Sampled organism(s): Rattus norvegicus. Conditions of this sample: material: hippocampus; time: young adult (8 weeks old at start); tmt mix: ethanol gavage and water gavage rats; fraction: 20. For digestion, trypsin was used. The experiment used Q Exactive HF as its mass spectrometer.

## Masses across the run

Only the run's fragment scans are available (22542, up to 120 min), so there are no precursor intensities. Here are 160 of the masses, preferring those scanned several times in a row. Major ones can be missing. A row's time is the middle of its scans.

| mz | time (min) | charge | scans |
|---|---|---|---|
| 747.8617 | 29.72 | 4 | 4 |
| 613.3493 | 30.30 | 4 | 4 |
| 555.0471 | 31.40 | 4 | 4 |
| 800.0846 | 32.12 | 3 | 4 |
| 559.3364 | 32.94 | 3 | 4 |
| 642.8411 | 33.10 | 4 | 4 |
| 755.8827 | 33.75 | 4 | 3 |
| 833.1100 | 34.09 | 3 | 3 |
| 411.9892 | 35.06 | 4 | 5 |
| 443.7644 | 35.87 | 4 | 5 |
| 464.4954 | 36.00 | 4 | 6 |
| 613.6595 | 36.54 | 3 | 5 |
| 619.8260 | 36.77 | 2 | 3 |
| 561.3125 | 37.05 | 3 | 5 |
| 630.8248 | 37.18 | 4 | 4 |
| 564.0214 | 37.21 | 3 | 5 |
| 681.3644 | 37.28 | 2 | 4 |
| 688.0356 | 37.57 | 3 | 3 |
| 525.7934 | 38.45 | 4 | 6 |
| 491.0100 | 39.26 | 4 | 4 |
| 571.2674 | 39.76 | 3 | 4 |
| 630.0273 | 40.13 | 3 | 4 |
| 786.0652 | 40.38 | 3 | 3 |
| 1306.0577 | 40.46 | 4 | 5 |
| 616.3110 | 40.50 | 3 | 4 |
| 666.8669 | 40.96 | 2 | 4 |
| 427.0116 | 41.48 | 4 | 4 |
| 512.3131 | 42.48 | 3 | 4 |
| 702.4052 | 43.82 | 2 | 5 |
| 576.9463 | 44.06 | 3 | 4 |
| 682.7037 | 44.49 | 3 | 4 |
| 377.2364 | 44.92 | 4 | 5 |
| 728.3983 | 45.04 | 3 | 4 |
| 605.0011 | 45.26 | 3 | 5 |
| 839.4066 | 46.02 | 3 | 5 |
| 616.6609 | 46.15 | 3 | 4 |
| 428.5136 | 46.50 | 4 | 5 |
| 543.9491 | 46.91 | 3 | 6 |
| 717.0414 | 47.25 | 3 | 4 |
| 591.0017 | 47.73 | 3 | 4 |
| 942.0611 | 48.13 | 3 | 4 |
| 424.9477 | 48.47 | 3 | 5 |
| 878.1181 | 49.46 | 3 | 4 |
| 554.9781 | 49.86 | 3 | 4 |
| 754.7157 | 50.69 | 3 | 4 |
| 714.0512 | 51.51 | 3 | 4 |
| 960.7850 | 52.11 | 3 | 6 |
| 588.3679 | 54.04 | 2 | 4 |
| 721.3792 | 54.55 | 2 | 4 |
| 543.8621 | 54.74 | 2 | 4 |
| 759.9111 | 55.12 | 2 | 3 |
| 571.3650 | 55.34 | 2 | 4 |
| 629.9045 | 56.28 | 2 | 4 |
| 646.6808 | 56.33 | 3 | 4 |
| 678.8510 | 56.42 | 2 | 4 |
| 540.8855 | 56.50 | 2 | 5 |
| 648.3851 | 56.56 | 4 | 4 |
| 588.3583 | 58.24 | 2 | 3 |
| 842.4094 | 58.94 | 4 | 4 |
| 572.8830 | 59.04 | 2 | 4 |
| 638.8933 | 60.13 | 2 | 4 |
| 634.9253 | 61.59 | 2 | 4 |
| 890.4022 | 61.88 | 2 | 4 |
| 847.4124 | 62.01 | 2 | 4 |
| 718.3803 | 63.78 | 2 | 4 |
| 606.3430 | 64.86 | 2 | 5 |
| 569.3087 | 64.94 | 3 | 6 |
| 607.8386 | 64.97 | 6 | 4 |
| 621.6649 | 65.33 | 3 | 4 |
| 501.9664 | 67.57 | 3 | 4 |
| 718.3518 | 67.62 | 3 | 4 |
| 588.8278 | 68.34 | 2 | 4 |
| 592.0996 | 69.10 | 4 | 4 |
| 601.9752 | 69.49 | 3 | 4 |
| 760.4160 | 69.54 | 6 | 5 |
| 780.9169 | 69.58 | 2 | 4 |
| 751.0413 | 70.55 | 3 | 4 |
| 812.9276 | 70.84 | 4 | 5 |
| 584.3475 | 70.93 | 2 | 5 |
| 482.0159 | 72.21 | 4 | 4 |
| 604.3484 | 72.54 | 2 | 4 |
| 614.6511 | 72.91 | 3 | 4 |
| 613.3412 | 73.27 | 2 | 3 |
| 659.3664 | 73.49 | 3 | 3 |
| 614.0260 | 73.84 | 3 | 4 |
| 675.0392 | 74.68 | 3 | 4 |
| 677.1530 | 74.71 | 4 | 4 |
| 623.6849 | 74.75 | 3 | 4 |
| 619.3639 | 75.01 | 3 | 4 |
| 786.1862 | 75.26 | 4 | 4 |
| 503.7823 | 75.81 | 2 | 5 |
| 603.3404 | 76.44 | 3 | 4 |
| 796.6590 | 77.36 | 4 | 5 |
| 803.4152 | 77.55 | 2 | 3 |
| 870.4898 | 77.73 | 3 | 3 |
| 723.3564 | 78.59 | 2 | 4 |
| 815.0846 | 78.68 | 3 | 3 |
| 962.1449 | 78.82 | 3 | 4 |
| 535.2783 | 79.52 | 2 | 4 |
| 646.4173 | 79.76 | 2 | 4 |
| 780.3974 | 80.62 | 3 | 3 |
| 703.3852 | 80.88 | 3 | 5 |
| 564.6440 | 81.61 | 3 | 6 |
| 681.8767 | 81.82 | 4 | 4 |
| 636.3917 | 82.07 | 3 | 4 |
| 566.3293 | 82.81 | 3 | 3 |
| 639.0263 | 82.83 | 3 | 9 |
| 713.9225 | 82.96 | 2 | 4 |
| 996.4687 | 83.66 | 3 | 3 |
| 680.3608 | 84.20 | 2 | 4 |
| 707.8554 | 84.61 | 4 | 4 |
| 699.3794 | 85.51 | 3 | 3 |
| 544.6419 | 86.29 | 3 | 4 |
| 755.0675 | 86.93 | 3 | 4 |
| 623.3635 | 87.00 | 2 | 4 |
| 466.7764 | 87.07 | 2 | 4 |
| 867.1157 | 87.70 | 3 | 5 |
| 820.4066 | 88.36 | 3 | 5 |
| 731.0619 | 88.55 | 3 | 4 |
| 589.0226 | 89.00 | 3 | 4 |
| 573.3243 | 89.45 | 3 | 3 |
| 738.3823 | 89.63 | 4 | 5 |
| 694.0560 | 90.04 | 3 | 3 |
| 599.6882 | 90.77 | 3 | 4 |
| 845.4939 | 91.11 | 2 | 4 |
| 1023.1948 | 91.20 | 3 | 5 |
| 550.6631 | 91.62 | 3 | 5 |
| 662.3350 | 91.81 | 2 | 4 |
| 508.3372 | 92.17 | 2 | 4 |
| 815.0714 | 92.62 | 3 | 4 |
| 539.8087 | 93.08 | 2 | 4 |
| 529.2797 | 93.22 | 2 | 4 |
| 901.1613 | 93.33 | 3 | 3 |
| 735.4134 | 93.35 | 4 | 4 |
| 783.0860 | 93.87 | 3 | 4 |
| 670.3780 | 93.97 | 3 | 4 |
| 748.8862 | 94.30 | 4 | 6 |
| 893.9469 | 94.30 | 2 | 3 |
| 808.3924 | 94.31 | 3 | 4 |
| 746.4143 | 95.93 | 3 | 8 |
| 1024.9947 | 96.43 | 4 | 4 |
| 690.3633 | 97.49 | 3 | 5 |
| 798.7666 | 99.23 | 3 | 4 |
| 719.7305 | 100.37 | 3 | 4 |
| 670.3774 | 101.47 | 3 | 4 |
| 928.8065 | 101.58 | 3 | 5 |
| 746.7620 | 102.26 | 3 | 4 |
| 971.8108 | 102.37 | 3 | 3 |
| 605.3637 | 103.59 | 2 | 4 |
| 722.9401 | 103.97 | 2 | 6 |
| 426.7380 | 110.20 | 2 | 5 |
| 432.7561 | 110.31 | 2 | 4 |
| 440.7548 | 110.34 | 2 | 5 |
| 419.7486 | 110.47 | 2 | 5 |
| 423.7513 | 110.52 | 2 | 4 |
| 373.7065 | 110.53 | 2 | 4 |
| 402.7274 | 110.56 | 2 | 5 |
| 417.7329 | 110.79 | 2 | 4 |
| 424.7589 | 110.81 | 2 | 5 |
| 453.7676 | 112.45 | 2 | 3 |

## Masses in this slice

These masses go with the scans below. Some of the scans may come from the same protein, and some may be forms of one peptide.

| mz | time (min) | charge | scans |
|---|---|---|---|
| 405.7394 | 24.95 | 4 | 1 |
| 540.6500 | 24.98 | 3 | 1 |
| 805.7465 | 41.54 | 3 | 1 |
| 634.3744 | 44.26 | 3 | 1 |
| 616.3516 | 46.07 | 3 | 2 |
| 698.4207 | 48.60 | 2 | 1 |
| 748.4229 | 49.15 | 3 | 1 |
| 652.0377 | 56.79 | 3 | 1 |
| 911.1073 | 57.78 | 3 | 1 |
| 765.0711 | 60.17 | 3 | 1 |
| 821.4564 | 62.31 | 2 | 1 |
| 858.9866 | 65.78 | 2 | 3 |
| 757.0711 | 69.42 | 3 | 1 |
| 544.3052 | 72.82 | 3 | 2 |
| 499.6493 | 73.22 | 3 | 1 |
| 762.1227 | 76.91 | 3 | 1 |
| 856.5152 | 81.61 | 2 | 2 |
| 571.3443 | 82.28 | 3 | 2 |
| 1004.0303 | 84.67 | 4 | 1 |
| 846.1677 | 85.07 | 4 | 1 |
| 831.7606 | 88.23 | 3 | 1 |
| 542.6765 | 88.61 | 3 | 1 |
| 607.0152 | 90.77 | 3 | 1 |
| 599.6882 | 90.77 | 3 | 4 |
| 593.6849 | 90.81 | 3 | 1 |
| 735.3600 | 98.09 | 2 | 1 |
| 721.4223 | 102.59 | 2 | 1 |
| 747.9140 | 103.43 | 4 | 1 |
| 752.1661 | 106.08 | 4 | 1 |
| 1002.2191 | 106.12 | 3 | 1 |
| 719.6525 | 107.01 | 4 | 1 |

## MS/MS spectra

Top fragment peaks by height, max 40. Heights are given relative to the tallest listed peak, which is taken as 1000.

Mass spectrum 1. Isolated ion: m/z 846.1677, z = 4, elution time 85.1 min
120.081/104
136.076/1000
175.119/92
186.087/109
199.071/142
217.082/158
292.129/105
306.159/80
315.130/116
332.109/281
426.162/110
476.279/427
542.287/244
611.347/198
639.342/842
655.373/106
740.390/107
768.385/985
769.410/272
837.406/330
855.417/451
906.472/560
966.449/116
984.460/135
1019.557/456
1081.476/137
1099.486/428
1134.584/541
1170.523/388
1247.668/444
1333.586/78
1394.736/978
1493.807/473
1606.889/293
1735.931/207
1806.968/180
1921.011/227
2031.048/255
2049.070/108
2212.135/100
Fragment ions:
| m/z | ion |
|---|---|
| 175.119 | y1 |
| 306.159 | y2 |
| 542.287 | y4 |
| 655.373 | y5 |
| 769.410 | y6 |
| 906.472 | y7 |
| 1019.557 | y8 |
| 1134.584 | y9 |
| 1247.668 | y10 |
| 1394.736 | y11 |
| 1493.807 | y12 |
| 1606.889 | y13 |
| 1735.931 | y14 |
| 1806.968 | y15 |
| 1921.011 | y16 |
| 2049.070 | y17 |
| 2212.135 | y18 |
| 476.279 | b3 |
| 639.342 | b4 |
| 768.385 | b5 |
| 855.417 | b6 |
| 984.460 | b7 |
| 1099.486 | b8 |
| 1170.523 | b9 |
| 1333.586 | b10 |
| 2031.048 | y17-H2O |
| 837.406 | b6-H2O |
| 966.449 | b7-H2O |
| 1081.476 | b8-H2O |
| 611.347 | a4 |
| 740.390 | a5 |
| 186.087 | int(NA) |
| 199.071 | int(ES-H2O) |
| 217.082 | int(ES) |
| 292.129 | int(YQ) |
| 315.130 | int(NAE) |
| 332.109 | int(SED) |
| 120.081 | immonium F |
| 136.076 | immonium Y |
Peptide matches: {"[TMTpro]-GGGYESEDAYQNAELVFLDIHNIHVMR": 0.99}

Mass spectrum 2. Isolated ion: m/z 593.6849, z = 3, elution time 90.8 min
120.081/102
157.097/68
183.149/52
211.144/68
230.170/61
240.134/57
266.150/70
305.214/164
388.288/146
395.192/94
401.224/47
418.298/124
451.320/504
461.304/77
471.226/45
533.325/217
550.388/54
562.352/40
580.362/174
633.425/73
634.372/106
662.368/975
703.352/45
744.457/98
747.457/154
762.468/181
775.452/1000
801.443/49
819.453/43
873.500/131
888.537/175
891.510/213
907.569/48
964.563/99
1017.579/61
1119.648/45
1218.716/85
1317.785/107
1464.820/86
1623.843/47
Fragment ions:
| m/z | ion |
|---|---|
| 451.320 | y1 |
| 550.388 | y2 |
| 633.425 | y3 |
| 762.468 | y4 |
| 891.510 | y5 |
| 418.298 | b1 |
| 533.325 | b2 |
| 662.368 | b3 |
| 775.452 | b4 |
| 888.537 | b5 |
| 1017.579 | b6 |
| 744.457 | y4-H2O |
| 873.500 | y5-H2O |
| 634.372 | a3 |
| 747.457 | a4 |
| 305.214 | tag ion |
Peptide matches: {"[TMTpro]-IDELIEET[Dehydrated]VK[TMTpro]": 0.85, "something unlisted": 0.15}

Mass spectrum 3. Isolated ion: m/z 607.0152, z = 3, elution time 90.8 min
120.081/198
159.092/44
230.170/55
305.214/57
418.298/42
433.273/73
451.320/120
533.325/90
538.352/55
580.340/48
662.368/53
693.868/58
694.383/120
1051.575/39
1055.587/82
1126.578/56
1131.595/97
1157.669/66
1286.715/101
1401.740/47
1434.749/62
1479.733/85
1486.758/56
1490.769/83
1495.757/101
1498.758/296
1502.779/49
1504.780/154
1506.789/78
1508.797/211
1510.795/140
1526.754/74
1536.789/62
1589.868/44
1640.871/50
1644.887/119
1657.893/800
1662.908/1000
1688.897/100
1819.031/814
Fragment ions:
| m/z | ion |
|---|---|
| 451.320 | y1 |
| 1157.669 | y7 |
| 1286.715 | y8 |
| 1401.740 | y9 |
| 418.298 | b1 |
| 533.325 | b2 |
| 662.368 | b3 |
| 1819.031 | precursor |
| 305.214 | tag ion |
Peptide matches: {"[TMTpro]-IDELIEETVK[TMTpro] plus a sodium ion in place of a proton (+21.982 Da), site not determined": 0.35, "something unlisted": 0.65}

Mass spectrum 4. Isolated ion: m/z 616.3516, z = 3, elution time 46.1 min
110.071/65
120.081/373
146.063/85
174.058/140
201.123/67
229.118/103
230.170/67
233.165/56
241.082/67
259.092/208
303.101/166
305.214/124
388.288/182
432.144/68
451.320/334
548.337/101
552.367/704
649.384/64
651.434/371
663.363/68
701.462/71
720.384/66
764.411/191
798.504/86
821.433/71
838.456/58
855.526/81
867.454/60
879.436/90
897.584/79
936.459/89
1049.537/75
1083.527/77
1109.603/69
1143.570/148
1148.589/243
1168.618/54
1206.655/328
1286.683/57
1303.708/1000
Fragment ions:
| m/z | ion |
|---|---|
| 451.320 | y1 |
| 552.367 | y2 |
| 651.434 | y3 |
| 798.504 | y4 |
| 855.526 | y5 |
| 229.118 | b2 |
| 1049.537 | b7 |
| 201.123 | a2 |
| 649.384 | int(TDK[TMTpro]) |
| 663.363 | int(DK[TMTpro]D) |
| 720.384 | int(DK[TMTpro]DG) |
| 764.411 | int(DTDK[TMTpro]) |
| 120.081 | immonium F |
| 305.214 | tag ion |
Peptide matches: {"IDTDK[TMTpro]DGFVTK[TMTpro]": 0.99}

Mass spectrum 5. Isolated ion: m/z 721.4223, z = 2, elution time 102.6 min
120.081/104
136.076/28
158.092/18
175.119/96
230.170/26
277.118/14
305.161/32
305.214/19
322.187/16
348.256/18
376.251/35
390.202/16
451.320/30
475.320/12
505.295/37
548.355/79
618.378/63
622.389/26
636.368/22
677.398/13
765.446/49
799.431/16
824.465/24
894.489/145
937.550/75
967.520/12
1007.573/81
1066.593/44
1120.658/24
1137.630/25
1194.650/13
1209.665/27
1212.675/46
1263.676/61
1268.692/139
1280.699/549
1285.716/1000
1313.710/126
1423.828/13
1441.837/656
Fragment ions:
| m/z | ion |
|---|---|
| 175.119 | y1 |
| 322.187 | y2 |
| 548.355 | y4 |
| 677.398 | y5 |
| 824.465 | y6 |
| 937.550 | y7 |
| 1066.593 | y8 |
| 376.251 | b1 |
| 505.295 | b2 |
| 618.378 | b3 |
| 765.446 | b4 |
| 894.489 | b5 |
| 1007.573 | b6 |
| 1120.658 | b7 |
| 158.092 | y1-NH3 |
| 305.161 | y2-NH3 |
| 348.256 | a1 |
| 1441.837 | precursor |
| 390.202 | int(ELF) |
| 120.081 | immonium F |
| 305.214 | tag ion |
Peptide matches: {"[TMTpro]-AELFELLFR": 0.50, "[TMTpro]-AEIFEIIFR": 0.50}
These differ only by I and L, which have the same mass.

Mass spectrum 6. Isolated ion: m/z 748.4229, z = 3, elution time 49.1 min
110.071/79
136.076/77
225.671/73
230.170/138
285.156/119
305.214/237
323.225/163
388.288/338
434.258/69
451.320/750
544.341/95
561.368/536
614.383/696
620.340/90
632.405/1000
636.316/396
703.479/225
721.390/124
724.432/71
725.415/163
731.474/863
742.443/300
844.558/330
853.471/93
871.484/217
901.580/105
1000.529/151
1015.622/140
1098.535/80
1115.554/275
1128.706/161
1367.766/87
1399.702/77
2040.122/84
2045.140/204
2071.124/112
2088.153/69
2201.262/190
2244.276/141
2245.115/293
Fragment ions:
| m/z | ion |
|---|---|
| 451.320 | y1 |
| 614.383 | y2 |
| 742.443 | y3 |
| 871.484 | y4 |
| 1000.529 | y5 |
| 1115.554 | y6 |
| 1399.702 | y9 |
| 561.368 | b2 |
| 632.405 | b3 |
| 731.474 | b4 |
| 844.558 | b5 |
| 901.580 | b6 |
| 1015.622 | b7 |
| 1128.706 | b8 |
| 724.432 | y3-H2O |
| 725.415 | y3-NH3 |
| 853.471 | y4-H2O |
| 1098.535 | y6-NH3 |
| 544.341 | b2-NH3 |
| 703.479 | a4 |
| 285.156 | int(IGN) |
| 136.076 | immonium Y |
| 305.214 | tag ion |
Peptide matches: {"K[TMTpro]QAVIGNLDEEQYK[TMTpro]": 0.98}

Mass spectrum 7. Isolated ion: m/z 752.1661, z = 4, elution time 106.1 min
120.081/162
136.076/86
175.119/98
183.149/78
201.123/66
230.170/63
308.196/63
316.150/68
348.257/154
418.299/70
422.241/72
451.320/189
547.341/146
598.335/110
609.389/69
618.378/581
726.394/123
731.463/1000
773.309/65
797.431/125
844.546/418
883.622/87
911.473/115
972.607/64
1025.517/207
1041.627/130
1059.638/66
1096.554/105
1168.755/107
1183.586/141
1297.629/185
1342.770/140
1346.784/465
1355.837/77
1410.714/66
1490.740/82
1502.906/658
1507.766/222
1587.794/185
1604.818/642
Fragment ions:
| m/z | ion |
|---|---|
| 175.119 | y1 |
| 598.335 | y4 |
| 726.394 | y5 |
| 797.431 | y6 |
| 911.473 | y7 |
| 1025.517 | y8 |
| 1096.554 | y9 |
| 1183.586 | y10 |
| 1297.629 | y11 |
| 1410.714 | y12 |
| 1507.766 | y13 |
| 1604.818 | y14 |
| 418.299 | b1 |
| 547.341 | b2 |
| 618.378 | b3 |
| 731.463 | b4 |
| 844.546 | b5 |
| 972.607 | b6 |
| 1059.638 | b7 |
| 1490.740 | y13-NH3 |
| 1587.794 | y14-NH3 |
| 1041.627 | b7-H2O |
| 201.123 | int(SI) |
| 308.196 | int(LPP) |
| 316.150 | int(SID) |
| 422.241 | int(PPLN) |
| 120.081 | immonium F |
| 136.076 | immonium Y |
Peptide matches: {"[TMTpro]-LEALLQSIDLPPLNSANNAQYFLR selected as M+1": 0.99}

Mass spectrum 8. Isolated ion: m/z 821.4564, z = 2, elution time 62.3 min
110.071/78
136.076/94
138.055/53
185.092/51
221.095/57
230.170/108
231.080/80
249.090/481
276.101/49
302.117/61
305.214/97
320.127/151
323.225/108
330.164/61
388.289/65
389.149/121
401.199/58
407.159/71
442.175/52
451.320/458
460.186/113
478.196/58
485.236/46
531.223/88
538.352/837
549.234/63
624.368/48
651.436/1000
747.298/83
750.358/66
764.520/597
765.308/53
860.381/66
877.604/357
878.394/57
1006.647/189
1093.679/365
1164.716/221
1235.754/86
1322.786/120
Fragment ions:
| m/z | ion |
|---|---|
| 451.320 | y1 |
| 538.352 | y2 |
| 651.436 | y3 |
| 764.520 | y4 |
| 877.604 | y5 |
| 1006.647 | y6 |
| 1093.679 | y7 |
| 1164.716 | y8 |
| 1235.754 | y9 |
| 1322.786 | y10 |
| 249.090 | b2 |
| 320.127 | b3 |
| 407.159 | b4 |
| 478.196 | b5 |
| 549.234 | b6 |
| 765.308 | b8 |
| 878.394 | b9 |
| 185.092 | b2-CH4SO |
| 231.080 | b2-H2O |
| 302.117 | b3-H2O |
| 389.149 | b4-H2O |
| 460.186 | b5-H2O |
| 485.236 | b6-CH4SO |
| 531.223 | b6-H2O |
| 747.298 | b8-H2O |
| 860.381 | b9-H2O |
| 221.095 | a2 |
| 330.164 | int(SEL) |
| 305.214 | tag ion |
Peptide matches: {"M[Oxidation]TASAASELILSK[TMTpro]": 0.99}

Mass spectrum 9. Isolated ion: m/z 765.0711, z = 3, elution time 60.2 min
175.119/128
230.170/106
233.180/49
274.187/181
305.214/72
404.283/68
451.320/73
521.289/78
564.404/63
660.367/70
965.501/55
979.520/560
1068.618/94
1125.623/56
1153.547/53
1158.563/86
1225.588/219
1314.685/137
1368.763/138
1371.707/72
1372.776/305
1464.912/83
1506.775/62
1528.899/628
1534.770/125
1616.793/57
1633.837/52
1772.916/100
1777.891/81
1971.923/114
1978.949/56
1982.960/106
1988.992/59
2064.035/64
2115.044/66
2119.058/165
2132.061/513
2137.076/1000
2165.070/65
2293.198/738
Fragment ions:
| m/z | ion |
|---|---|
| 175.119 | y1 |
| 274.187 | y2 |
| 660.367 | y6 |
| 979.520 | y9 |
| 1225.588 | y11 |
| 1772.916 | y13 |
| 521.289 | b2 |
| 1068.618 | b4 |
| 1314.685 | b6 |
| 1371.707 | b7 |
| 1534.770 | b8 |
| 1633.837 | b9 |
| 1777.891 | b11 |
| 1506.775 | a8 |
| 2293.198 | precursor |
| 305.214 | tag ion |
Peptide matches: {"[TMTpro]-TDK[TMTpro]DMDGYVSGLEVR": 0.99}

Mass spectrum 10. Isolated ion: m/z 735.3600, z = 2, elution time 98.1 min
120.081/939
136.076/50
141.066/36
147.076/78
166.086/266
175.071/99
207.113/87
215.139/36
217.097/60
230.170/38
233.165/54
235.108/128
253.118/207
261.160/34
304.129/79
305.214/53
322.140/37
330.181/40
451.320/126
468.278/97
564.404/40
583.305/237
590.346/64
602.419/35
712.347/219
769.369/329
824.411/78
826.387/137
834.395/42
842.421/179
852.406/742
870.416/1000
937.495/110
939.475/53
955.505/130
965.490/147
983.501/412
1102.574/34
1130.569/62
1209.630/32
Fragment ions:
| m/z | ion |
|---|---|
| 166.086 | y1 |
| 253.118 | y2 |
| 468.278 | b1 |
| 583.305 | b2 |
| 712.347 | b3 |
| 769.369 | b4 |
| 870.416 | b5 |
| 983.501 | b6 |
| 1130.569 | b7 |
| 235.108 | y2-H2O |
| 322.140 | y3-H2O |
| 852.406 | b5-H2O |
| 965.490 | b6-H2O |
| 842.421 | a5 |
| 955.505 | a6 |
| 1102.574 | a7 |
| 147.076 | int(SS-CO) |
| 175.071 | int(SS) |
| 215.139 | int(TL) |
| 233.165 | int(LF-CO) |
| 261.160 | int(LF) |
| 120.081 | immonium F |
| 136.076 | immonium Y |
| 305.214 | tag ion |
Peptide matches: {"[TMTpro]-YDEGTLFSSF": 0.99}

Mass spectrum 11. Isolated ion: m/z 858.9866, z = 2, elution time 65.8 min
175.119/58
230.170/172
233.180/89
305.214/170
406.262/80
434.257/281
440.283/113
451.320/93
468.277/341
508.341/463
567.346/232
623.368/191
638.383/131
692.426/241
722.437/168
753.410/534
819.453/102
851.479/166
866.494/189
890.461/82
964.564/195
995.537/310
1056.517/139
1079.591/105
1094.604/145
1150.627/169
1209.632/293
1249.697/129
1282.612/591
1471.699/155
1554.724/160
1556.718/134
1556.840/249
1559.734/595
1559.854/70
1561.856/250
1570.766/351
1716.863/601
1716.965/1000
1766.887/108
Fragment ions:
| m/z | ion |
|---|---|
| 451.320 | y1 |
| 508.341 | y2 |
| 623.368 | y3 |
| 722.437 | y4 |
| 851.479 | y5 |
| 964.564 | y6 |
| 1079.591 | y7 |
| 1150.627 | y8 |
| 1249.697 | y9 |
| 468.277 | b1 |
| 567.346 | b2 |
| 638.383 | b3 |
| 753.410 | b4 |
| 866.494 | b5 |
| 995.537 | b6 |
| 1094.604 | b7 |
| 1209.632 | b8 |
| 440.283 | a1 |
| 1716.965 | precursor |
| 305.214 | tag ion |
Peptide matches: {"[TMTpro]-YVADIEVDGK[TMTpro]": 0.99}

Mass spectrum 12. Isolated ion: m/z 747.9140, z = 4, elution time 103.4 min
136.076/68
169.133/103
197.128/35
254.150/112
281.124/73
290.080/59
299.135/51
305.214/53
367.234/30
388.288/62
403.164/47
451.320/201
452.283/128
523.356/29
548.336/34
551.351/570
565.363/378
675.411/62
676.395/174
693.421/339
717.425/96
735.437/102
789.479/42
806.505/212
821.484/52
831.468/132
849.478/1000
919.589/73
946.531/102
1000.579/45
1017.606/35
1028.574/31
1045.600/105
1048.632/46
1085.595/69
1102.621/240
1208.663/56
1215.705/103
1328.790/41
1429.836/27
Fragment ions:
| m/z | ion |
|---|---|
| 451.320 | y1 |
| 565.363 | y2 |
| 693.421 | y3 |
| 806.505 | y4 |
| 919.589 | y5 |
| 1048.632 | y6 |
| 1208.663 | y7 |
| 452.283 | b1 |
| 551.351 | b2 |
| 735.437 | b4 |
| 849.478 | b5 |
| 946.531 | b6 |
| 1045.600 | b7 |
| 1102.621 | b8 |
| 1215.705 | b9 |
| 1328.790 | b10 |
| 1429.836 | b11 |
| 548.336 | y2-NH3 |
| 675.411 | y3-H2O |
| 676.395 | y3-NH3 |
| 789.479 | y4-NH3 |
| 717.425 | b4-H2O |
| 831.468 | b5-H2O |
| 1028.574 | b7-NH3 |
| 1085.595 | b8-NH3 |
| 523.356 | a2 |
| 821.484 | a5 |
| 1017.606 | a7 |
| 169.133 | int(VP-CO) |
| 197.128 | int(VP) |
| 254.150 | int(PVG) |
| 281.124 | int(PSN-H2O) |
| 290.080 | int(C[Carbamidomethyl]E) |
| 299.135 | int(PSN) |
| 367.234 | int(PVGI) |
| 403.164 | int(C[Carbamidomethyl]EL) |
| 136.076 | immonium Y |
| 305.214 | tag ion |
Peptide matches: {"[TMTpro]-FVPSNPVGILTTSYC[Carbamidomethyl]ELLQNK[TMTpro]": 0.99}

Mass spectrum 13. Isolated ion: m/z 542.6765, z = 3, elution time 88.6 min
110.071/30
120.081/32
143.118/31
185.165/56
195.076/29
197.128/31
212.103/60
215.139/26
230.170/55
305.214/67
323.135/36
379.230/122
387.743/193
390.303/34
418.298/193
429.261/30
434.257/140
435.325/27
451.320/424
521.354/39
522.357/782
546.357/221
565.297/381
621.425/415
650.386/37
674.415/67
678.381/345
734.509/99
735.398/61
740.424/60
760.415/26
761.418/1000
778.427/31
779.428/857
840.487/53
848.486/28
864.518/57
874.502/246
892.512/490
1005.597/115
Fragment ions:
| m/z | ion |
|---|---|
| 451.320 | y1 |
| 522.357 | y2 |
| 621.425 | y3 |
| 734.509 | y4 |
| 434.257 | b1 |
| 565.297 | b2 |
| 678.381 | b3 |
| 779.428 | b4 |
| 892.512 | b5 |
| 1005.597 | b6 |
| 761.418 | b4-H2O |
| 874.502 | b5-H2O |
| 650.386 | a3 |
| 864.518 | a5 |
| 197.128 | int(IT-H2O) |
| 215.139 | int(IT) |
| 305.214 | tag ion |
Peptide matches: {"[TMTpro]-EMITLLVAK[TMTpro]": 0.99}

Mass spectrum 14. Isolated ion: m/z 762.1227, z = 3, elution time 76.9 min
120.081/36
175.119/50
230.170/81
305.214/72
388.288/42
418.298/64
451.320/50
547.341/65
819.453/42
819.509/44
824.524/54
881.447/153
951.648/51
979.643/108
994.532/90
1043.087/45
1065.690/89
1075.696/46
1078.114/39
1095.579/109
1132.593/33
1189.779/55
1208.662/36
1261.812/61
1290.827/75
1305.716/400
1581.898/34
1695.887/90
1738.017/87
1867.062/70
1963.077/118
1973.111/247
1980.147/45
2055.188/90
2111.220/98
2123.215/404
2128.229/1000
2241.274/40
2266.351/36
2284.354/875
Fragment ions:
| m/z | ion |
|---|---|
| 175.119 | y1 |
| 881.447 | y8 |
| 994.532 | y9 |
| 1095.579 | y10 |
| 1208.662 | y11 |
| 1305.716 | y12 |
| 1738.017 | y13 |
| 1867.062 | y14 |
| 418.298 | b1 |
| 547.341 | b2 |
| 979.643 | b3 |
| 1189.779 | b5 |
| 1290.827 | b6 |
| 951.648 | a3 |
| 2284.354 | precursor |
| 120.081 | immonium F |
| 305.214 | tag ion |
Peptide matches: {"[TMTpro]-LEK[TMTpro]PLTIGTFSLNSR": 0.99}

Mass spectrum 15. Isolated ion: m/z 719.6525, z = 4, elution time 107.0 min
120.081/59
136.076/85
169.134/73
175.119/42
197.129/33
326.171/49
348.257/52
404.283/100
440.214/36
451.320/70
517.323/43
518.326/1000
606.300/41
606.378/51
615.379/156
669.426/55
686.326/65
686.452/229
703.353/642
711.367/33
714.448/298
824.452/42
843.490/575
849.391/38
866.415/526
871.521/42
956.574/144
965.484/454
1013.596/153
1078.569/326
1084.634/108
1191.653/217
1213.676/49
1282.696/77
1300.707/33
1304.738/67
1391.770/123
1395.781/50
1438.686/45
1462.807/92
Fragment ions:
| m/z | ion |
|---|---|
| 175.119 | y1 |
| 606.300 | y4 |
| 703.353 | y5 |
| 866.415 | y6 |
| 965.484 | y7 |
| 1078.569 | y8 |
| 1191.653 | y9 |
| 1304.738 | y10 |
| 1391.770 | y11 |
| 1462.807 | y12 |
| 404.283 | b1 |
| 518.326 | b2 |
| 615.379 | b3 |
| 714.448 | b4 |
| 843.490 | b5 |
| 956.574 | b6 |
| 1013.596 | b7 |
| 1084.634 | b8 |
| 1213.676 | b9 |
| 1300.707 | b10 |
| 686.326 | y5-NH3 |
| 849.391 | y6-NH3 |
| 1282.696 | b10-H2O |
| 1395.781 | b11-H2O |
| 686.452 | a4 |
| 169.134 | int(PV-CO) |
| 197.129 | int(PV) |
| 326.171 | int(PVE) |
| 440.214 | int(NPVE) |
| 136.076 | immonium Y |
Peptide matches: {"[TMTpro]-VNPVEIGAESLASLLIVYPW[Oxidation]TQR": 0.70, "something unlisted": 0.30}

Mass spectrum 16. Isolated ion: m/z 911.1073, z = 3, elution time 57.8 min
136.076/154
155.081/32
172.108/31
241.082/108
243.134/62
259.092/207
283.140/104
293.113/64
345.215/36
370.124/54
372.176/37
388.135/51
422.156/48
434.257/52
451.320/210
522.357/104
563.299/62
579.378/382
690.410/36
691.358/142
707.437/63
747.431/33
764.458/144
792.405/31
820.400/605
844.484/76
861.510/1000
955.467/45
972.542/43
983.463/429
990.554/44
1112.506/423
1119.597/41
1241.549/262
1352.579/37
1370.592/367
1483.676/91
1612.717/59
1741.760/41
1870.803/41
Fragment ions:
| m/z | ion |
|---|---|
| 451.320 | y1 |
| 522.357 | y2 |
| 579.378 | y3 |
| 707.437 | y4 |
| 764.458 | y5 |
| 861.510 | y6 |
| 990.554 | y7 |
| 1119.597 | y8 |
| 434.257 | b1 |
| 563.299 | b2 |
| 691.358 | b3 |
| 820.400 | b4 |
| 983.463 | b5 |
| 1112.506 | b6 |
| 1241.549 | b7 |
| 1370.592 | b8 |
| 1483.676 | b9 |
| 1612.717 | b10 |
| 1741.760 | b11 |
| 1870.803 | b12 |
| 690.410 | y4-NH3 |
| 747.431 | y5-NH3 |
| 844.484 | y6-NH3 |
| 972.542 | y7-H2O |
| 1352.579 | b8-H2O |
| 792.405 | a4 |
| 955.467 | a5 |
| 155.081 | int(PG) |
| 241.082 | int(EE-H2O) |
| 243.134 | int(EL) |
| 259.092 | int(EE) |
| 283.140 | int(PGQ) |
| 293.113 | int(EY) |
| 370.124 | int(EEE-H2O) |
| 372.176 | int(EEL) |
| 388.135 | int(EEE) |
| 422.156 | int(EYE) |
| 136.076 | immonium Y |
Peptide matches: {"[TMTpro]-EEQEYEEELEEEPGQGAK[TMTpro]": 0.99}

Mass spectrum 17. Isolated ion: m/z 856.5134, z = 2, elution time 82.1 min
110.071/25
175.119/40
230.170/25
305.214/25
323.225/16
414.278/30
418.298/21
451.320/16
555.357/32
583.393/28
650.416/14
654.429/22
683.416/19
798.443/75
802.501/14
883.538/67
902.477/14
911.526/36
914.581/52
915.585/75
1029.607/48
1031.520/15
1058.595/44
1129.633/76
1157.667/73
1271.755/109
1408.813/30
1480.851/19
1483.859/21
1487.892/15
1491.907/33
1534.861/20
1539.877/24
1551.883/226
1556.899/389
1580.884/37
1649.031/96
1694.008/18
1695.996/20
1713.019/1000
Fragment ions:
| m/z | ion |
|---|---|
| 175.119 | y1 |
| 583.393 | y5 |
| 654.429 | y6 |
| 914.581 | y8 |
| 1029.607 | y9 |
| 1157.667 | y10 |
| 555.357 | b2 |
| 683.416 | b3 |
| 798.443 | b4 |
| 911.526 | b5 |
| 1058.595 | b6 |
| 1129.633 | b7 |
| 414.278 | a1 |
| 110.071 | immonium H |
| 305.214 | tag ion |
Peptide matches: {"[TMTpro]-HLQDLFAPLVVR": 0.98}

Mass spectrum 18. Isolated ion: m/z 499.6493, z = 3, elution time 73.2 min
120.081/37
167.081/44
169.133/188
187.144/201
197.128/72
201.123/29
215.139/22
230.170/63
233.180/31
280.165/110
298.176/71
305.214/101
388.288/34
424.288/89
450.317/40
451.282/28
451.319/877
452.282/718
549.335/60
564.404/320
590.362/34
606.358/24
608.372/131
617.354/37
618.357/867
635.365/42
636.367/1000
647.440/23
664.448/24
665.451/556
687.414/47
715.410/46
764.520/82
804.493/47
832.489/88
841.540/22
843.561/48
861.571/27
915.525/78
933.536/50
Fragment ions:
| m/z | ion |
|---|---|
| 451.319 | y1 |
| 564.404 | y2 |
| 665.451 | y3 |
| 764.520 | y4 |
| 861.571 | y5 |
| 452.282 | b1 |
| 549.335 | b2 |
| 636.367 | b3 |
| 832.489 | b5 |
| 933.536 | b6 |
| 647.440 | y3-H2O |
| 843.561 | y5-H2O |
| 618.357 | b3-H2O |
| 715.410 | b4-H2O |
| 915.525 | b6-H2O |
| 424.288 | a1 |
| 608.372 | a3 |
| 804.493 | a5 |
| 169.133 | int(PV-CO) |
| 187.144 | int(TI-CO) |
| 197.128 | int(PV) |
| 201.123 | int(VT) |
| 215.139 | int(TI) |
| 280.165 | int(PVT-H2O) |
| 298.176 | int(PVT) |
| 120.081 | immonium F |
| 305.214 | tag ion |
Peptide matches: {"[TMTpro]-FPSPVTIK[TMTpro]": 0.99}

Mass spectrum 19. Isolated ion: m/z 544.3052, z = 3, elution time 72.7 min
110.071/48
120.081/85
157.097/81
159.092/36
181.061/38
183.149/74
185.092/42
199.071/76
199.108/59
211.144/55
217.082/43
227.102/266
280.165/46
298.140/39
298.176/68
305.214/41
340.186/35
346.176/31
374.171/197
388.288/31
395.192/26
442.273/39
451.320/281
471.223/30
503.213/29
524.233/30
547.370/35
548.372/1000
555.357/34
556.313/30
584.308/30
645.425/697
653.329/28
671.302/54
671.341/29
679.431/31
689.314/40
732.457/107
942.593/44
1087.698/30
Fragment ions:
| m/z | ion |
|---|---|
| 451.320 | y1 |
| 548.372 | y2 |
| 645.425 | y3 |
| 732.457 | y4 |
| 942.593 | y6 |
| 217.082 | b2 |
| 689.314 | b6 |
| 199.071 | b2-H2O |
| 298.140 | b3-H2O |
| 395.192 | b4-H2O |
| 524.233 | b5-H2O |
| 671.302 | b6-H2O |
| 157.097 | int(SP-CO) |
| 183.149 | int(PL-CO) |
| 185.092 | int(SP) |
| 199.108 | int(PE-CO) |
| 211.144 | int(PL) |
| 227.102 | int(PE) |
| 280.165 | int(PLS-H2O) |
| 298.176 | int(PLS) |
| 374.171 | int(PEF) |
| 471.223 | int(PEFP) |
| 584.308 | int(PEFPL) |
| 671.341 | int(PEFPLS) |
| 120.081 | immonium F |
| 305.214 | tag ion |
Peptide matches: {"ESVPEFPLSPPK[TMTpro]": 0.99}

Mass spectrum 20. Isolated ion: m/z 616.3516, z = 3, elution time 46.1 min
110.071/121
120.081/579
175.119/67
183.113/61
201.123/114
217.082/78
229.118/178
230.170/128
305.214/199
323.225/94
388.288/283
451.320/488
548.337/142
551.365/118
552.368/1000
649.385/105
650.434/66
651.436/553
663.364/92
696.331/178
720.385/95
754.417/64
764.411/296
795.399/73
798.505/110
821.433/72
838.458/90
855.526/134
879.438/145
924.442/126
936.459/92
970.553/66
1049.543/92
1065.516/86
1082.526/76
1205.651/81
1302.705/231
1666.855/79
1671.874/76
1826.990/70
The same precursor as scan 4 and at about the same time. The peaks in common include that scan's b2, b7, y1, y2, y3, y4 and y5.
Fragment ions:
| m/z | ion |
|---|---|
| 451.320 | y1 |
| 552.368 | y2 |
| 651.436 | y3 |
| 798.505 | y4 |
| 855.526 | y5 |
| 970.553 | y6 |
| 229.118 | b2 |
| 1049.543 | b7 |
| 201.123 | a2 |
| 217.082 | int(DT) |
| 548.337 | int(DK[TMTpro]) |
| 649.385 | int(TDK[TMTpro]) |
| 663.364 | int(DK[TMTpro]D) |
| 720.385 | int(DK[TMTpro]DG) |
| 764.411 | int(DTDK[TMTpro]) |
| 120.081 | immonium F |
| 305.214 | tag ion |
Peptide matches: {"IDTDK[TMTpro]DGFVTK[TMTpro]": 0.99}

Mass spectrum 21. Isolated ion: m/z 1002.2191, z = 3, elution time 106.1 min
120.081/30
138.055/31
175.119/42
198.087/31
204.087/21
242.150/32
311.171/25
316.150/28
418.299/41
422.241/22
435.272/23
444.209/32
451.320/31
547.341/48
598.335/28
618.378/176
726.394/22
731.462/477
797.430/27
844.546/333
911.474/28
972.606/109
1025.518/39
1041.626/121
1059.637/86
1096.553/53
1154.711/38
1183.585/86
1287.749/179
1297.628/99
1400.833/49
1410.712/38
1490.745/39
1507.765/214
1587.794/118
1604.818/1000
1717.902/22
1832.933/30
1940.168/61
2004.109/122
Fragment ions:
| m/z | ion |
|---|---|
| 175.119 | y1 |
| 435.272 | y3 |
| 598.335 | y4 |
| 726.394 | y5 |
| 797.430 | y6 |
| 911.474 | y7 |
| 1025.518 | y8 |
| 1096.553 | y9 |
| 1183.585 | y10 |
| 1297.628 | y11 |
| 1410.712 | y12 |
| 1507.765 | y13 |
| 1604.818 | y14 |
| 1717.902 | y15 |
| 1832.933 | y16 |
| 418.299 | b1 |
| 547.341 | b2 |
| 618.378 | b3 |
| 731.462 | b4 |
| 844.546 | b5 |
| 972.606 | b6 |
| 1059.637 | b7 |
| 1287.749 | b9 |
| 1400.833 | b10 |
| 1490.745 | y13-NH3 |
| 1587.794 | y14-NH3 |
| 1041.626 | b7-H2O |
| 1154.711 | b8-H2O |
| 242.150 | int(LQ) |
| 316.150 | int(SID) |
| 422.241 | int(PPLN) |
| 444.209 | int(QSID) |
| 120.081 | immonium F |
Peptide matches: {"[TMTpro]-LEALLQSIDLPPLNSANNAQYFLR": 0.99}

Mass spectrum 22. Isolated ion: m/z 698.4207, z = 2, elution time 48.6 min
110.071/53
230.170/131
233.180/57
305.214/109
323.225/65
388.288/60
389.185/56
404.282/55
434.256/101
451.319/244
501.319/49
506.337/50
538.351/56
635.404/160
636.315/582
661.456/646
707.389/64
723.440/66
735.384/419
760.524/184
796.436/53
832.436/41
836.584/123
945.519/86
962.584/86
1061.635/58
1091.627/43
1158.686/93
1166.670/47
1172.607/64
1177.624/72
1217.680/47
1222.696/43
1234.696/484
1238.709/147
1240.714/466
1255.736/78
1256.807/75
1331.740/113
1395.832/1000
Fragment ions:
| m/z | ion |
|---|---|
| 451.319 | y1 |
| 661.456 | y3 |
| 760.524 | y4 |
| 962.584 | y6 |
| 434.256 | b1 |
| 636.315 | b3 |
| 735.384 | b4 |
| 832.436 | b5 |
| 945.519 | b6 |
| 707.389 | a4 |
| 1395.832 | precursor |
| 305.214 | tag ion |
Peptide matches: {"[TMTpro]-ESDVPLK[TMTpro]": 0.98}

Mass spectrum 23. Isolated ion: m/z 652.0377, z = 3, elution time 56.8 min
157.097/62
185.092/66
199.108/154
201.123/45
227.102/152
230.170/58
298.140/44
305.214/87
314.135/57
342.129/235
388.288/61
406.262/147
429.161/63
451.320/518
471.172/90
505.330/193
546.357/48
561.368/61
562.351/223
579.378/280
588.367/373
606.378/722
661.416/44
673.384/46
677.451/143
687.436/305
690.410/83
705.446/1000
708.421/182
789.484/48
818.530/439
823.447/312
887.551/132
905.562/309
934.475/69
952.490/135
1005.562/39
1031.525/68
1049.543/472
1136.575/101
Fragment ions:
| m/z | ion |
|---|---|
| 451.320 | y1 |
| 579.378 | y2 |
| 708.421 | y3 |
| 823.447 | y4 |
| 952.490 | y5 |
| 1049.543 | y6 |
| 1136.575 | y7 |
| 406.262 | b1 |
| 505.330 | b2 |
| 606.378 | b3 |
| 705.446 | b4 |
| 818.530 | b5 |
| 905.562 | b6 |
| 561.368 | y2-H2O |
| 562.351 | y2-NH3 |
| 690.410 | y3-H2O |
| 934.475 | y5-H2O |
| 1031.525 | y6-H2O |
| 588.367 | b3-H2O |
| 687.436 | b4-H2O |
| 887.551 | b6-H2O |
| 677.451 | a4 |
| 157.097 | int(SP-CO) |
| 185.092 | int(SP) |
| 199.108 | int(PE-CO) |
| 201.123 | int(VT) |
| 227.102 | int(PE) |
| 314.135 | int(SPE) |
| 342.129 | int(PED) |
| 429.161 | int(SPED) |
| 471.172 | int(PEDE) |
| 305.214 | tag ion |
Peptide matches: {"[TMTpro]-TVTVISPEDEQK[TMTpro]": 0.99}

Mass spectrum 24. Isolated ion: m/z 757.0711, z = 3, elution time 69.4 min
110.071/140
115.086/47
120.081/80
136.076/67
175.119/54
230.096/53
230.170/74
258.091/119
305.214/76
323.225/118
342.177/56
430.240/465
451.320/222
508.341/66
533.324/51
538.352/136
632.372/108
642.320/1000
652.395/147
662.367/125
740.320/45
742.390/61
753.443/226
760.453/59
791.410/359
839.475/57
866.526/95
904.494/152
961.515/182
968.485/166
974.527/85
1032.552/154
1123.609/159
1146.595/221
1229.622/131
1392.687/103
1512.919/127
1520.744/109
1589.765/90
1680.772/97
Fragment ions:
| m/z | ion |
|---|---|
| 451.320 | y1 |
| 538.352 | y2 |
| 652.395 | y3 |
| 753.443 | y4 |
| 866.526 | y5 |
| 1123.609 | y7 |
| 533.324 | b2 |
| 662.367 | b3 |
| 791.410 | b4 |
| 904.494 | b5 |
| 961.515 | b6 |
| 1032.552 | b7 |
| 1146.595 | b8 |
| 305.214 | tag ion |
Peptide matches: {"[TMTpro]-DLEELGANPC[Carbamidomethyl]LTNSK[TMTpro]": 0.99}

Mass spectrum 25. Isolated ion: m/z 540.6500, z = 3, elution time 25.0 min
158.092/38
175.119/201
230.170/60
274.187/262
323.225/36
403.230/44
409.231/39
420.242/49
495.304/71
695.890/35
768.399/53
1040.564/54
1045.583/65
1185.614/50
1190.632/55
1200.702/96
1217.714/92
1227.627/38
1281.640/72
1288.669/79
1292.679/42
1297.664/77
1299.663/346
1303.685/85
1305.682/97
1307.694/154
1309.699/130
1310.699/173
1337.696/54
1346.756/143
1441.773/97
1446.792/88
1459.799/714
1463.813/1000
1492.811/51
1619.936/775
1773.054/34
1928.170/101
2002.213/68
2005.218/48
Fragment ions:
| m/z | ion |
|---|---|
| 175.119 | y1 |
| 274.187 | y2 |
| 403.230 | y3 |
| 768.399 | y6 |
| 1200.702 | y7 |
| 420.242 | b1 |
| 495.304 | b3 2+ |
| 1217.714 | b5 |
| 1346.756 | b6 |
| 158.092 | y1-NH3 |
| 1619.936 | precursor |
Peptide matches: {"[TMTpro]-DK[TMTpro]HVEEVR": 0.99}

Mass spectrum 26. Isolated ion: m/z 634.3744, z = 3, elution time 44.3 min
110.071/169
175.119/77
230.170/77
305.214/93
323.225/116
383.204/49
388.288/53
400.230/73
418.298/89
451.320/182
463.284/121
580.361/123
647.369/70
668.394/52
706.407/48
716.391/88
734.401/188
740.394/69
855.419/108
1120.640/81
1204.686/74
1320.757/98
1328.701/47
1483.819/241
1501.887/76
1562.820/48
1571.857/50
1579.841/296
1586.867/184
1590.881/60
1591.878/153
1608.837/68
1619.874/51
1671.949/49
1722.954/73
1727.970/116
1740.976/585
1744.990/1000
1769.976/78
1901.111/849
Fragment ions:
| m/z | ion |
|---|---|
| 175.119 | y1 |
| 400.230 | y3 |
| 1120.640 | y7 |
| 1320.757 | y9 |
| 1483.819 | y10 |
| 418.298 | b1 |
| 668.394 | b3 |
| 1501.887 | b8 |
| 383.204 | y3-NH3 |
| 1901.111 | precursor |
| 305.214 | tag ion |
Peptide matches: {"[TMTpro]-IYSLSSNK[TMTpro]PQR": 0.85, "something unlisted": 0.15}

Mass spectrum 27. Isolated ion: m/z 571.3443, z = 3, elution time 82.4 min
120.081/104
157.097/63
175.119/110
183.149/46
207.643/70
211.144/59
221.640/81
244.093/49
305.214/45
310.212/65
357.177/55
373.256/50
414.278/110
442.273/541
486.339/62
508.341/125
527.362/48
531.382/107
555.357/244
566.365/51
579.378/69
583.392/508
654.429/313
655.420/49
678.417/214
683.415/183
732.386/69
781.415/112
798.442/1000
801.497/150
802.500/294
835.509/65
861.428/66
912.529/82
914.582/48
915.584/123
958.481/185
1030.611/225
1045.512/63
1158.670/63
Same neutral mass as scan 17, in a different charge state and at about the same time. The peaks in common include scan 17's b2, b3, b4, y1, y5, y6 and y8.
Fragment ions:
| m/z | ion |
|---|---|
| 175.119 | y1 |
| 373.256 | y3 |
| 486.339 | y4 |
| 583.392 | y5 |
| 654.429 | y6 |
| 801.497 | y7 |
| 914.582 | y8 |
| 442.273 | b1 |
| 221.640 | b1 2+ |
| 555.357 | b2 |
| 683.415 | b3 |
| 798.442 | b4 |
| 566.365 | y5-NH3 |
| 781.415 | b4-NH3 |
| 414.278 | a1 |
| 527.362 | a2 |
| 655.420 | a3 |
| 183.149 | int(PL-CO) |
| 211.144 | int(PL) |
| 244.093 | int(QD) |
| 310.212 | int(PLV) |
| 357.177 | int(LQD) |
| 120.081 | immonium F |
| 305.214 | tag ion |
Peptide matches: {"[TMTpro]-HLQDLFAPLVVR": 0.99}

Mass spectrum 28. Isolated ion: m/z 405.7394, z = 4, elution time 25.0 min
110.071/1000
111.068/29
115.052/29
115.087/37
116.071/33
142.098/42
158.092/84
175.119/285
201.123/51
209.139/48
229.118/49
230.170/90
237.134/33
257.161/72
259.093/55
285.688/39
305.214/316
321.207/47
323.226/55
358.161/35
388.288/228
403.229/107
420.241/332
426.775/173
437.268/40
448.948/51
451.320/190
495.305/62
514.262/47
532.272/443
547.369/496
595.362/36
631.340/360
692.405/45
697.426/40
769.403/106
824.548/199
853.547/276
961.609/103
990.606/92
The same neutral mass as scan 25, at another charge and at about the same time. Recurring here: scan 25's b1, b3 2+, y1 and y3.
Fragment ions:
| m/z | ion |
|---|---|
| 175.119 | y1 |
| 403.229 | y3 |
| 532.272 | y4 |
| 631.340 | y5 |
| 420.241 | b1 |
| 426.775 | b2 2+ |
| 495.305 | b3 2+ |
| 158.092 | y1-NH3 |
| 257.161 | y2-NH3 |
| 514.262 | y4-H2O |
| 824.548 | a2 |
| 961.609 | a3 |
| 201.123 | int(VE-CO) |
| 209.139 | int(HV-CO) |
| 229.118 | int(VE) |
| 237.134 | int(HV) |
| 259.093 | int(EE) |
| 358.161 | int(VEE) |
| 110.071 | immonium H |
| 305.214 | tag ion |
Peptide matches: {"[TMTpro]-DK[TMTpro]HVEEVR": 0.99}

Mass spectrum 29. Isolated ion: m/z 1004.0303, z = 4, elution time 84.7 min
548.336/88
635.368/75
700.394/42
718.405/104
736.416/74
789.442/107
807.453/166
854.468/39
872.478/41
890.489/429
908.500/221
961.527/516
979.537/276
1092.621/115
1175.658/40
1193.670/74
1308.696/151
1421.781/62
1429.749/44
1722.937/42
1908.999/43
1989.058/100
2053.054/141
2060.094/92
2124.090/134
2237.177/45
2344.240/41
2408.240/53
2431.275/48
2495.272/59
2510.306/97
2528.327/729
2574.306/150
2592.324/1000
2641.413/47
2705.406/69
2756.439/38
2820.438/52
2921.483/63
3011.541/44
Fragment ions:
| m/z | ion |
|---|---|
| 1722.937 | y12 |
| 1908.999 | y14 |
| 2053.054 | y16 |
| 2124.090 | y17 |
| 2237.177 | y18 |
| 2408.240 | y20 |
| 2495.272 | y21 |
| 2592.324 | y22 |
| 2705.406 | y23 |
| 2820.438 | y24 |
| 2921.483 | y25 |
| 548.336 | b3 |
| 635.368 | b4 |
| 736.416 | b5 |
| 807.453 | b6 |
| 908.500 | b7 |
| 979.537 | b8 |
| 1092.621 | b9 |
| 1193.670 | b10 |
| 1308.696 | b11 |
| 1421.781 | b12 |
| 1989.058 | y16-CH4SO |
| 2060.094 | y17-CH4SO |
| 2344.240 | y20-CH4SO |
| 2431.275 | y21-CH4SO |
| 2528.327 | y22-CH4SO |
| 2574.306 | y22-H2O |
| 2641.413 | y23-CH4SO |
| 2756.439 | y24-CH4SO |
| 718.405 | b5-H2O |
| 789.442 | b6-H2O |
| 890.489 | b7-H2O |
| 961.527 | b8-H2O |
| 1175.658 | b10-H2O |
Peptide matches: {"[TMTpro]-SGVSTATAITDIPSGNLAGSGEAGK[TMTpro]LEEVM[Oxidation]QELR": 0.99}

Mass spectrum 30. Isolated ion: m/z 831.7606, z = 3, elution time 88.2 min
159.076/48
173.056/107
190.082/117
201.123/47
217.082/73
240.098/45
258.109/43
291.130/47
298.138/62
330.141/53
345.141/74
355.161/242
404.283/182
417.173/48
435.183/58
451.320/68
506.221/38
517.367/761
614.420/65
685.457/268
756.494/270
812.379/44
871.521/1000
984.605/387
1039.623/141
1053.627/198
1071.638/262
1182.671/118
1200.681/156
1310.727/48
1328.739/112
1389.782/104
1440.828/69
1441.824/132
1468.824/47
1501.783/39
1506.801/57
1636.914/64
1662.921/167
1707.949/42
Fragment ions:
| m/z | ion |
|---|---|
| 190.082 | y2 |
| 291.130 | y3 |
| 435.183 | y5 |
| 506.221 | y6 |
| 404.283 | b1 |
| 517.367 | b2 |
| 614.420 | b3 |
| 685.457 | b4 |
| 756.494 | b5 |
| 871.521 | b6 |
| 984.605 | b7 |
| 1071.638 | b8 |
| 1200.681 | b9 |
| 1328.739 | b10 |
| 1441.824 | b11 |
| 173.056 | y2-NH3 |
| 330.141 | y4-H2O |
| 417.173 | y5-H2O |
| 1053.627 | b8-H2O |
| 1182.671 | b9-H2O |
| 1310.727 | b10-H2O |
| 159.076 | int(GT) |
| 201.123 | int(LS) |
| 217.082 | int(SE) |
| 240.098 | int(EQ-H2O) |
| 258.109 | int(EQ) |
| 345.141 | int(SEQ) |
| 355.161 | int(PAAD) |
Peptide matches: {"[TMTpro]-VIPAADLSEQISTAGTEASGTGN": 0.99}

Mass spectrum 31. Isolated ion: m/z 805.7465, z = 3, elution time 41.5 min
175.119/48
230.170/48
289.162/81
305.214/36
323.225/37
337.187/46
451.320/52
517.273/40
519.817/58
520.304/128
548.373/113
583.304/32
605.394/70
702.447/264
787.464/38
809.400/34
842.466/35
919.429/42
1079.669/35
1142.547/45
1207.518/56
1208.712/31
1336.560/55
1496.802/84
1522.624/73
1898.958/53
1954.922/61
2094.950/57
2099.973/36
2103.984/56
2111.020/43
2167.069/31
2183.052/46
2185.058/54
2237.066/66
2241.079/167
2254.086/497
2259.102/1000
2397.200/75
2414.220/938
Fragment ions:
| m/z | ion |
|---|---|
| 175.119 | y1 |
| 289.162 | y2 |
| 517.273 | y4 |
| 919.429 | y7 |
| 1207.518 | y9 |
| 1336.560 | y10 |
| 1522.624 | y12 |
| 1954.922 | y13 |
| 1079.669 | b5 |
| 1208.712 | b6 |
| 1496.802 | b8 |
| 1898.958 | b11 |
| 305.214 | tag ion |
Peptide matches: {"[TMTpro]-GVK[TMTpro]GEEC[Carbamidomethyl]QLC[Carbamidomethyl]EVENR": 0.99}

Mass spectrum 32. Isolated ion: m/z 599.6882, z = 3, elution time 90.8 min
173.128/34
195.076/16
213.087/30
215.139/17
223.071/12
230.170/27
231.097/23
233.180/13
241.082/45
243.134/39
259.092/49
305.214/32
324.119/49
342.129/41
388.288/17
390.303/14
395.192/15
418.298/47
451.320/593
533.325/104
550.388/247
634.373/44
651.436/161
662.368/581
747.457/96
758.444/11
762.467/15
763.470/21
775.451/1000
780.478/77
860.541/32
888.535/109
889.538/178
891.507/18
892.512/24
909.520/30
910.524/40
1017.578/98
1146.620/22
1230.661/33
Relative to scan 2, this peptide measures about 18.01 Da heavier. Recurring here: that scan's b1, b2, b3, b4, b5, b6, y1 and y2. Moved by the same mass: that scan's y3 to 651.436, y4 to 780.478, y5 to 909.520.
Fragment ions:
| m/z | ion |
|---|---|
| 451.320 | y1 |
| 550.388 | y2 |
| 651.436 | y3 |
| 780.478 | y4 |
| 909.520 | y5 |
| 418.298 | b1 |
| 533.325 | b2 |
| 662.368 | b3 |
| 775.451 | b4 |
| 888.535 | b5 |
| 1017.578 | b6 |
| 1146.620 | b7 |
| 762.467 | y4-H2O |
| 891.507 | y5-H2O |
| 390.303 | a1 |
| 634.373 | a3 |
| 747.457 | a4 |
| 860.541 | a5 |
| 213.087 | int(ET-H2O) |
| 215.139 | int(EL-CO) |
| 231.097 | int(ET) |
| 241.082 | int(EE-H2O) |
| 243.134 | int(EL) |
| 259.092 | int(EE) |
| 305.214 | tag ion |
Peptide matches: {"[TMTpro]-IDELIEETVK[TMTpro]": 0.99}

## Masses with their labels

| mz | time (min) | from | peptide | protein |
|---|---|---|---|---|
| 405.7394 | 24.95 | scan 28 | [TMTpro]-DK[TMTpro]HVEEVR | Stmn1 |
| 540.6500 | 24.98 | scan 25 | [TMTpro]-DK[TMTpro]HVEEVR | Stmn1 |
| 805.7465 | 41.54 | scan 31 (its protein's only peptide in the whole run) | [TMTpro]-GVK[TMTpro]GEEC[Carbamidomethyl]QLC[Carbamidomethyl]EVENR | Atrn (rests on one peptide) |
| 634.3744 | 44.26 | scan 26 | [TMTpro]-IYSLSSNK[TMTpro]PQR | Sorbs2 |
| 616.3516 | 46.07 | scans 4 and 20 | IDTDK[TMTpro]DGFVTK[TMTpro] | Calu |
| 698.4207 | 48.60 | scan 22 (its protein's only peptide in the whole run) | [TMTpro]-ESDVPLK[TMTpro] | Mydgf (rests on one peptide) |
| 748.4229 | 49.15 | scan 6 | K[TMTpro]QAVIGNLDEEQYK[TMTpro] | SBF1/SBF2 domain-containing protein (A6IZL7) |
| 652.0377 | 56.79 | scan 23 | [TMTpro]-TVTVISPEDEQK[TMTpro] | SBF1/SBF2 domain-containing protein (A6IZL7) |
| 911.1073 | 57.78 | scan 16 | [TMTpro]-EEQEYEEELEEEPGQGAK[TMTpro] | Epb41l2 |
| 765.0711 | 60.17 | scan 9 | [TMTpro]-TDK[TMTpro]DMDGYVSGLEVR | Eps15 |
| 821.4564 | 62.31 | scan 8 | M[Oxidation]TASAASELILSK[TMTpro] | Cadps |
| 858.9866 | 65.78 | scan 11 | [TMTpro]-YVADIEVDGK[TMTpro] | Rhob (or a close relative) |
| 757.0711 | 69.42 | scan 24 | [TMTpro]-DLEELGANPC[Carbamidomethyl]LTNSK[TMTpro] | Birc6 |
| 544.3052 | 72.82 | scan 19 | ESVPEFPLSPPK[TMTpro] | Stmn1 |
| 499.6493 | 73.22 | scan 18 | [TMTpro]-FPSPVTIK[TMTpro] | Cacna2d1 |
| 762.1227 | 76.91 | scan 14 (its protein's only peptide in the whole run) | [TMTpro]-LEK[TMTpro]PLTIGTFSLNSR | Cpne5 (rests on one peptide) |
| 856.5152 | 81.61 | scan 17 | [TMTpro]-HLQDLFAPLVVR | Cadps |
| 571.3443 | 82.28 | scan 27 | [TMTpro]-HLQDLFAPLVVR | Cadps |
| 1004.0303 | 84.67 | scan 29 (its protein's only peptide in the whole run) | [TMTpro]-SGVSTATAITDIPSGNLAGSGEAGK[TMTpro]LEEVM[Oxidation]QELR | Coro1b (rests on one peptide) |
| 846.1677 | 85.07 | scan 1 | [TMTpro]-GGGYESEDAYQNAELVFLDIHNIHVMR | Mtmr2 |
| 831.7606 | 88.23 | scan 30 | [TMTpro]-VIPAADLSEQISTAGTEASGTGN | Pygm |
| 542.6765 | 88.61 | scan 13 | [TMTpro]-EMITLLVAK[TMTpro] | Cadps |
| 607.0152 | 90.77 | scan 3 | [TMTpro]-IDELIEETVK[TMTpro] with a sodium ion in place of a proton (+21.982 Da); the site is not settled (only a guess) | Cadps, if the peptide is right |
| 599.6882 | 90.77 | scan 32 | [TMTpro]-IDELIEETVK[TMTpro] | Cadps |
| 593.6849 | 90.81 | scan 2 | [TMTpro]-IDELIEET[Dehydrated]VK[TMTpro] | Cadps |
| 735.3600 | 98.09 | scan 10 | [TMTpro]-YDEGTLFSSF | Cadps |
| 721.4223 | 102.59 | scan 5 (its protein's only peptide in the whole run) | [TMTpro]-AELFELLFR (I or L uncertain) | Xpo6 (rests on one peptide) |
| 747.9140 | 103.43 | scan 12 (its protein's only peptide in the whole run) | [TMTpro]-FVPSNPVGILTTSYC[Carbamidomethyl]ELLQNK[TMTpro] | Pptc7 (rests on one peptide) |
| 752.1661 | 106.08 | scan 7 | [TMTpro]-LEALLQSIDLPPLNSANNAQYFLR selected as M+1 | Birc6 |
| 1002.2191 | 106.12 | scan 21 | [TMTpro]-LEALLQSIDLPPLNSANNAQYFLR | Birc6 |
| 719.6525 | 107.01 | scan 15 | [TMTpro]-VNPVEIGAESLASLLIVYPW[Oxidation]TQR (uncertain) | Hbb-b1, if the peptide is right |

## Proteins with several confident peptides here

- Scans 2, 8, 10, 13, 17, 27 and 32: 5 peptides of Calcium-dependent secretion activator 1 (Cadps, Q62717). These scans cover residues 256-268, 957-968, 1102-1120 and 1135-1144 of its 1289 residues. Scan 3 may belong here too.
- Scans 6 and 23: 2 peptides of SBF1/SBF2 domain-containing protein (6430548M08Rikl, A6IZL7). These scans cover residues 270-281 and 382-395 of its 407 residues.
- Scans 7, 21 and 24: 2 peptides of Dual E2 ubiquitin-conjugating enzyme/E3 ubiquitin-protein ligase BIRC6 (Birc6, A0A0G2JZ53). These scans cover residues 594-608 and 2016-2039 of its 4949 residues.
- Scans 19, 25 and 28: 2 peptides of Stathmin (Stmn1, P13668). These scans cover residues 30-41 and 127-134 of its 149 residues.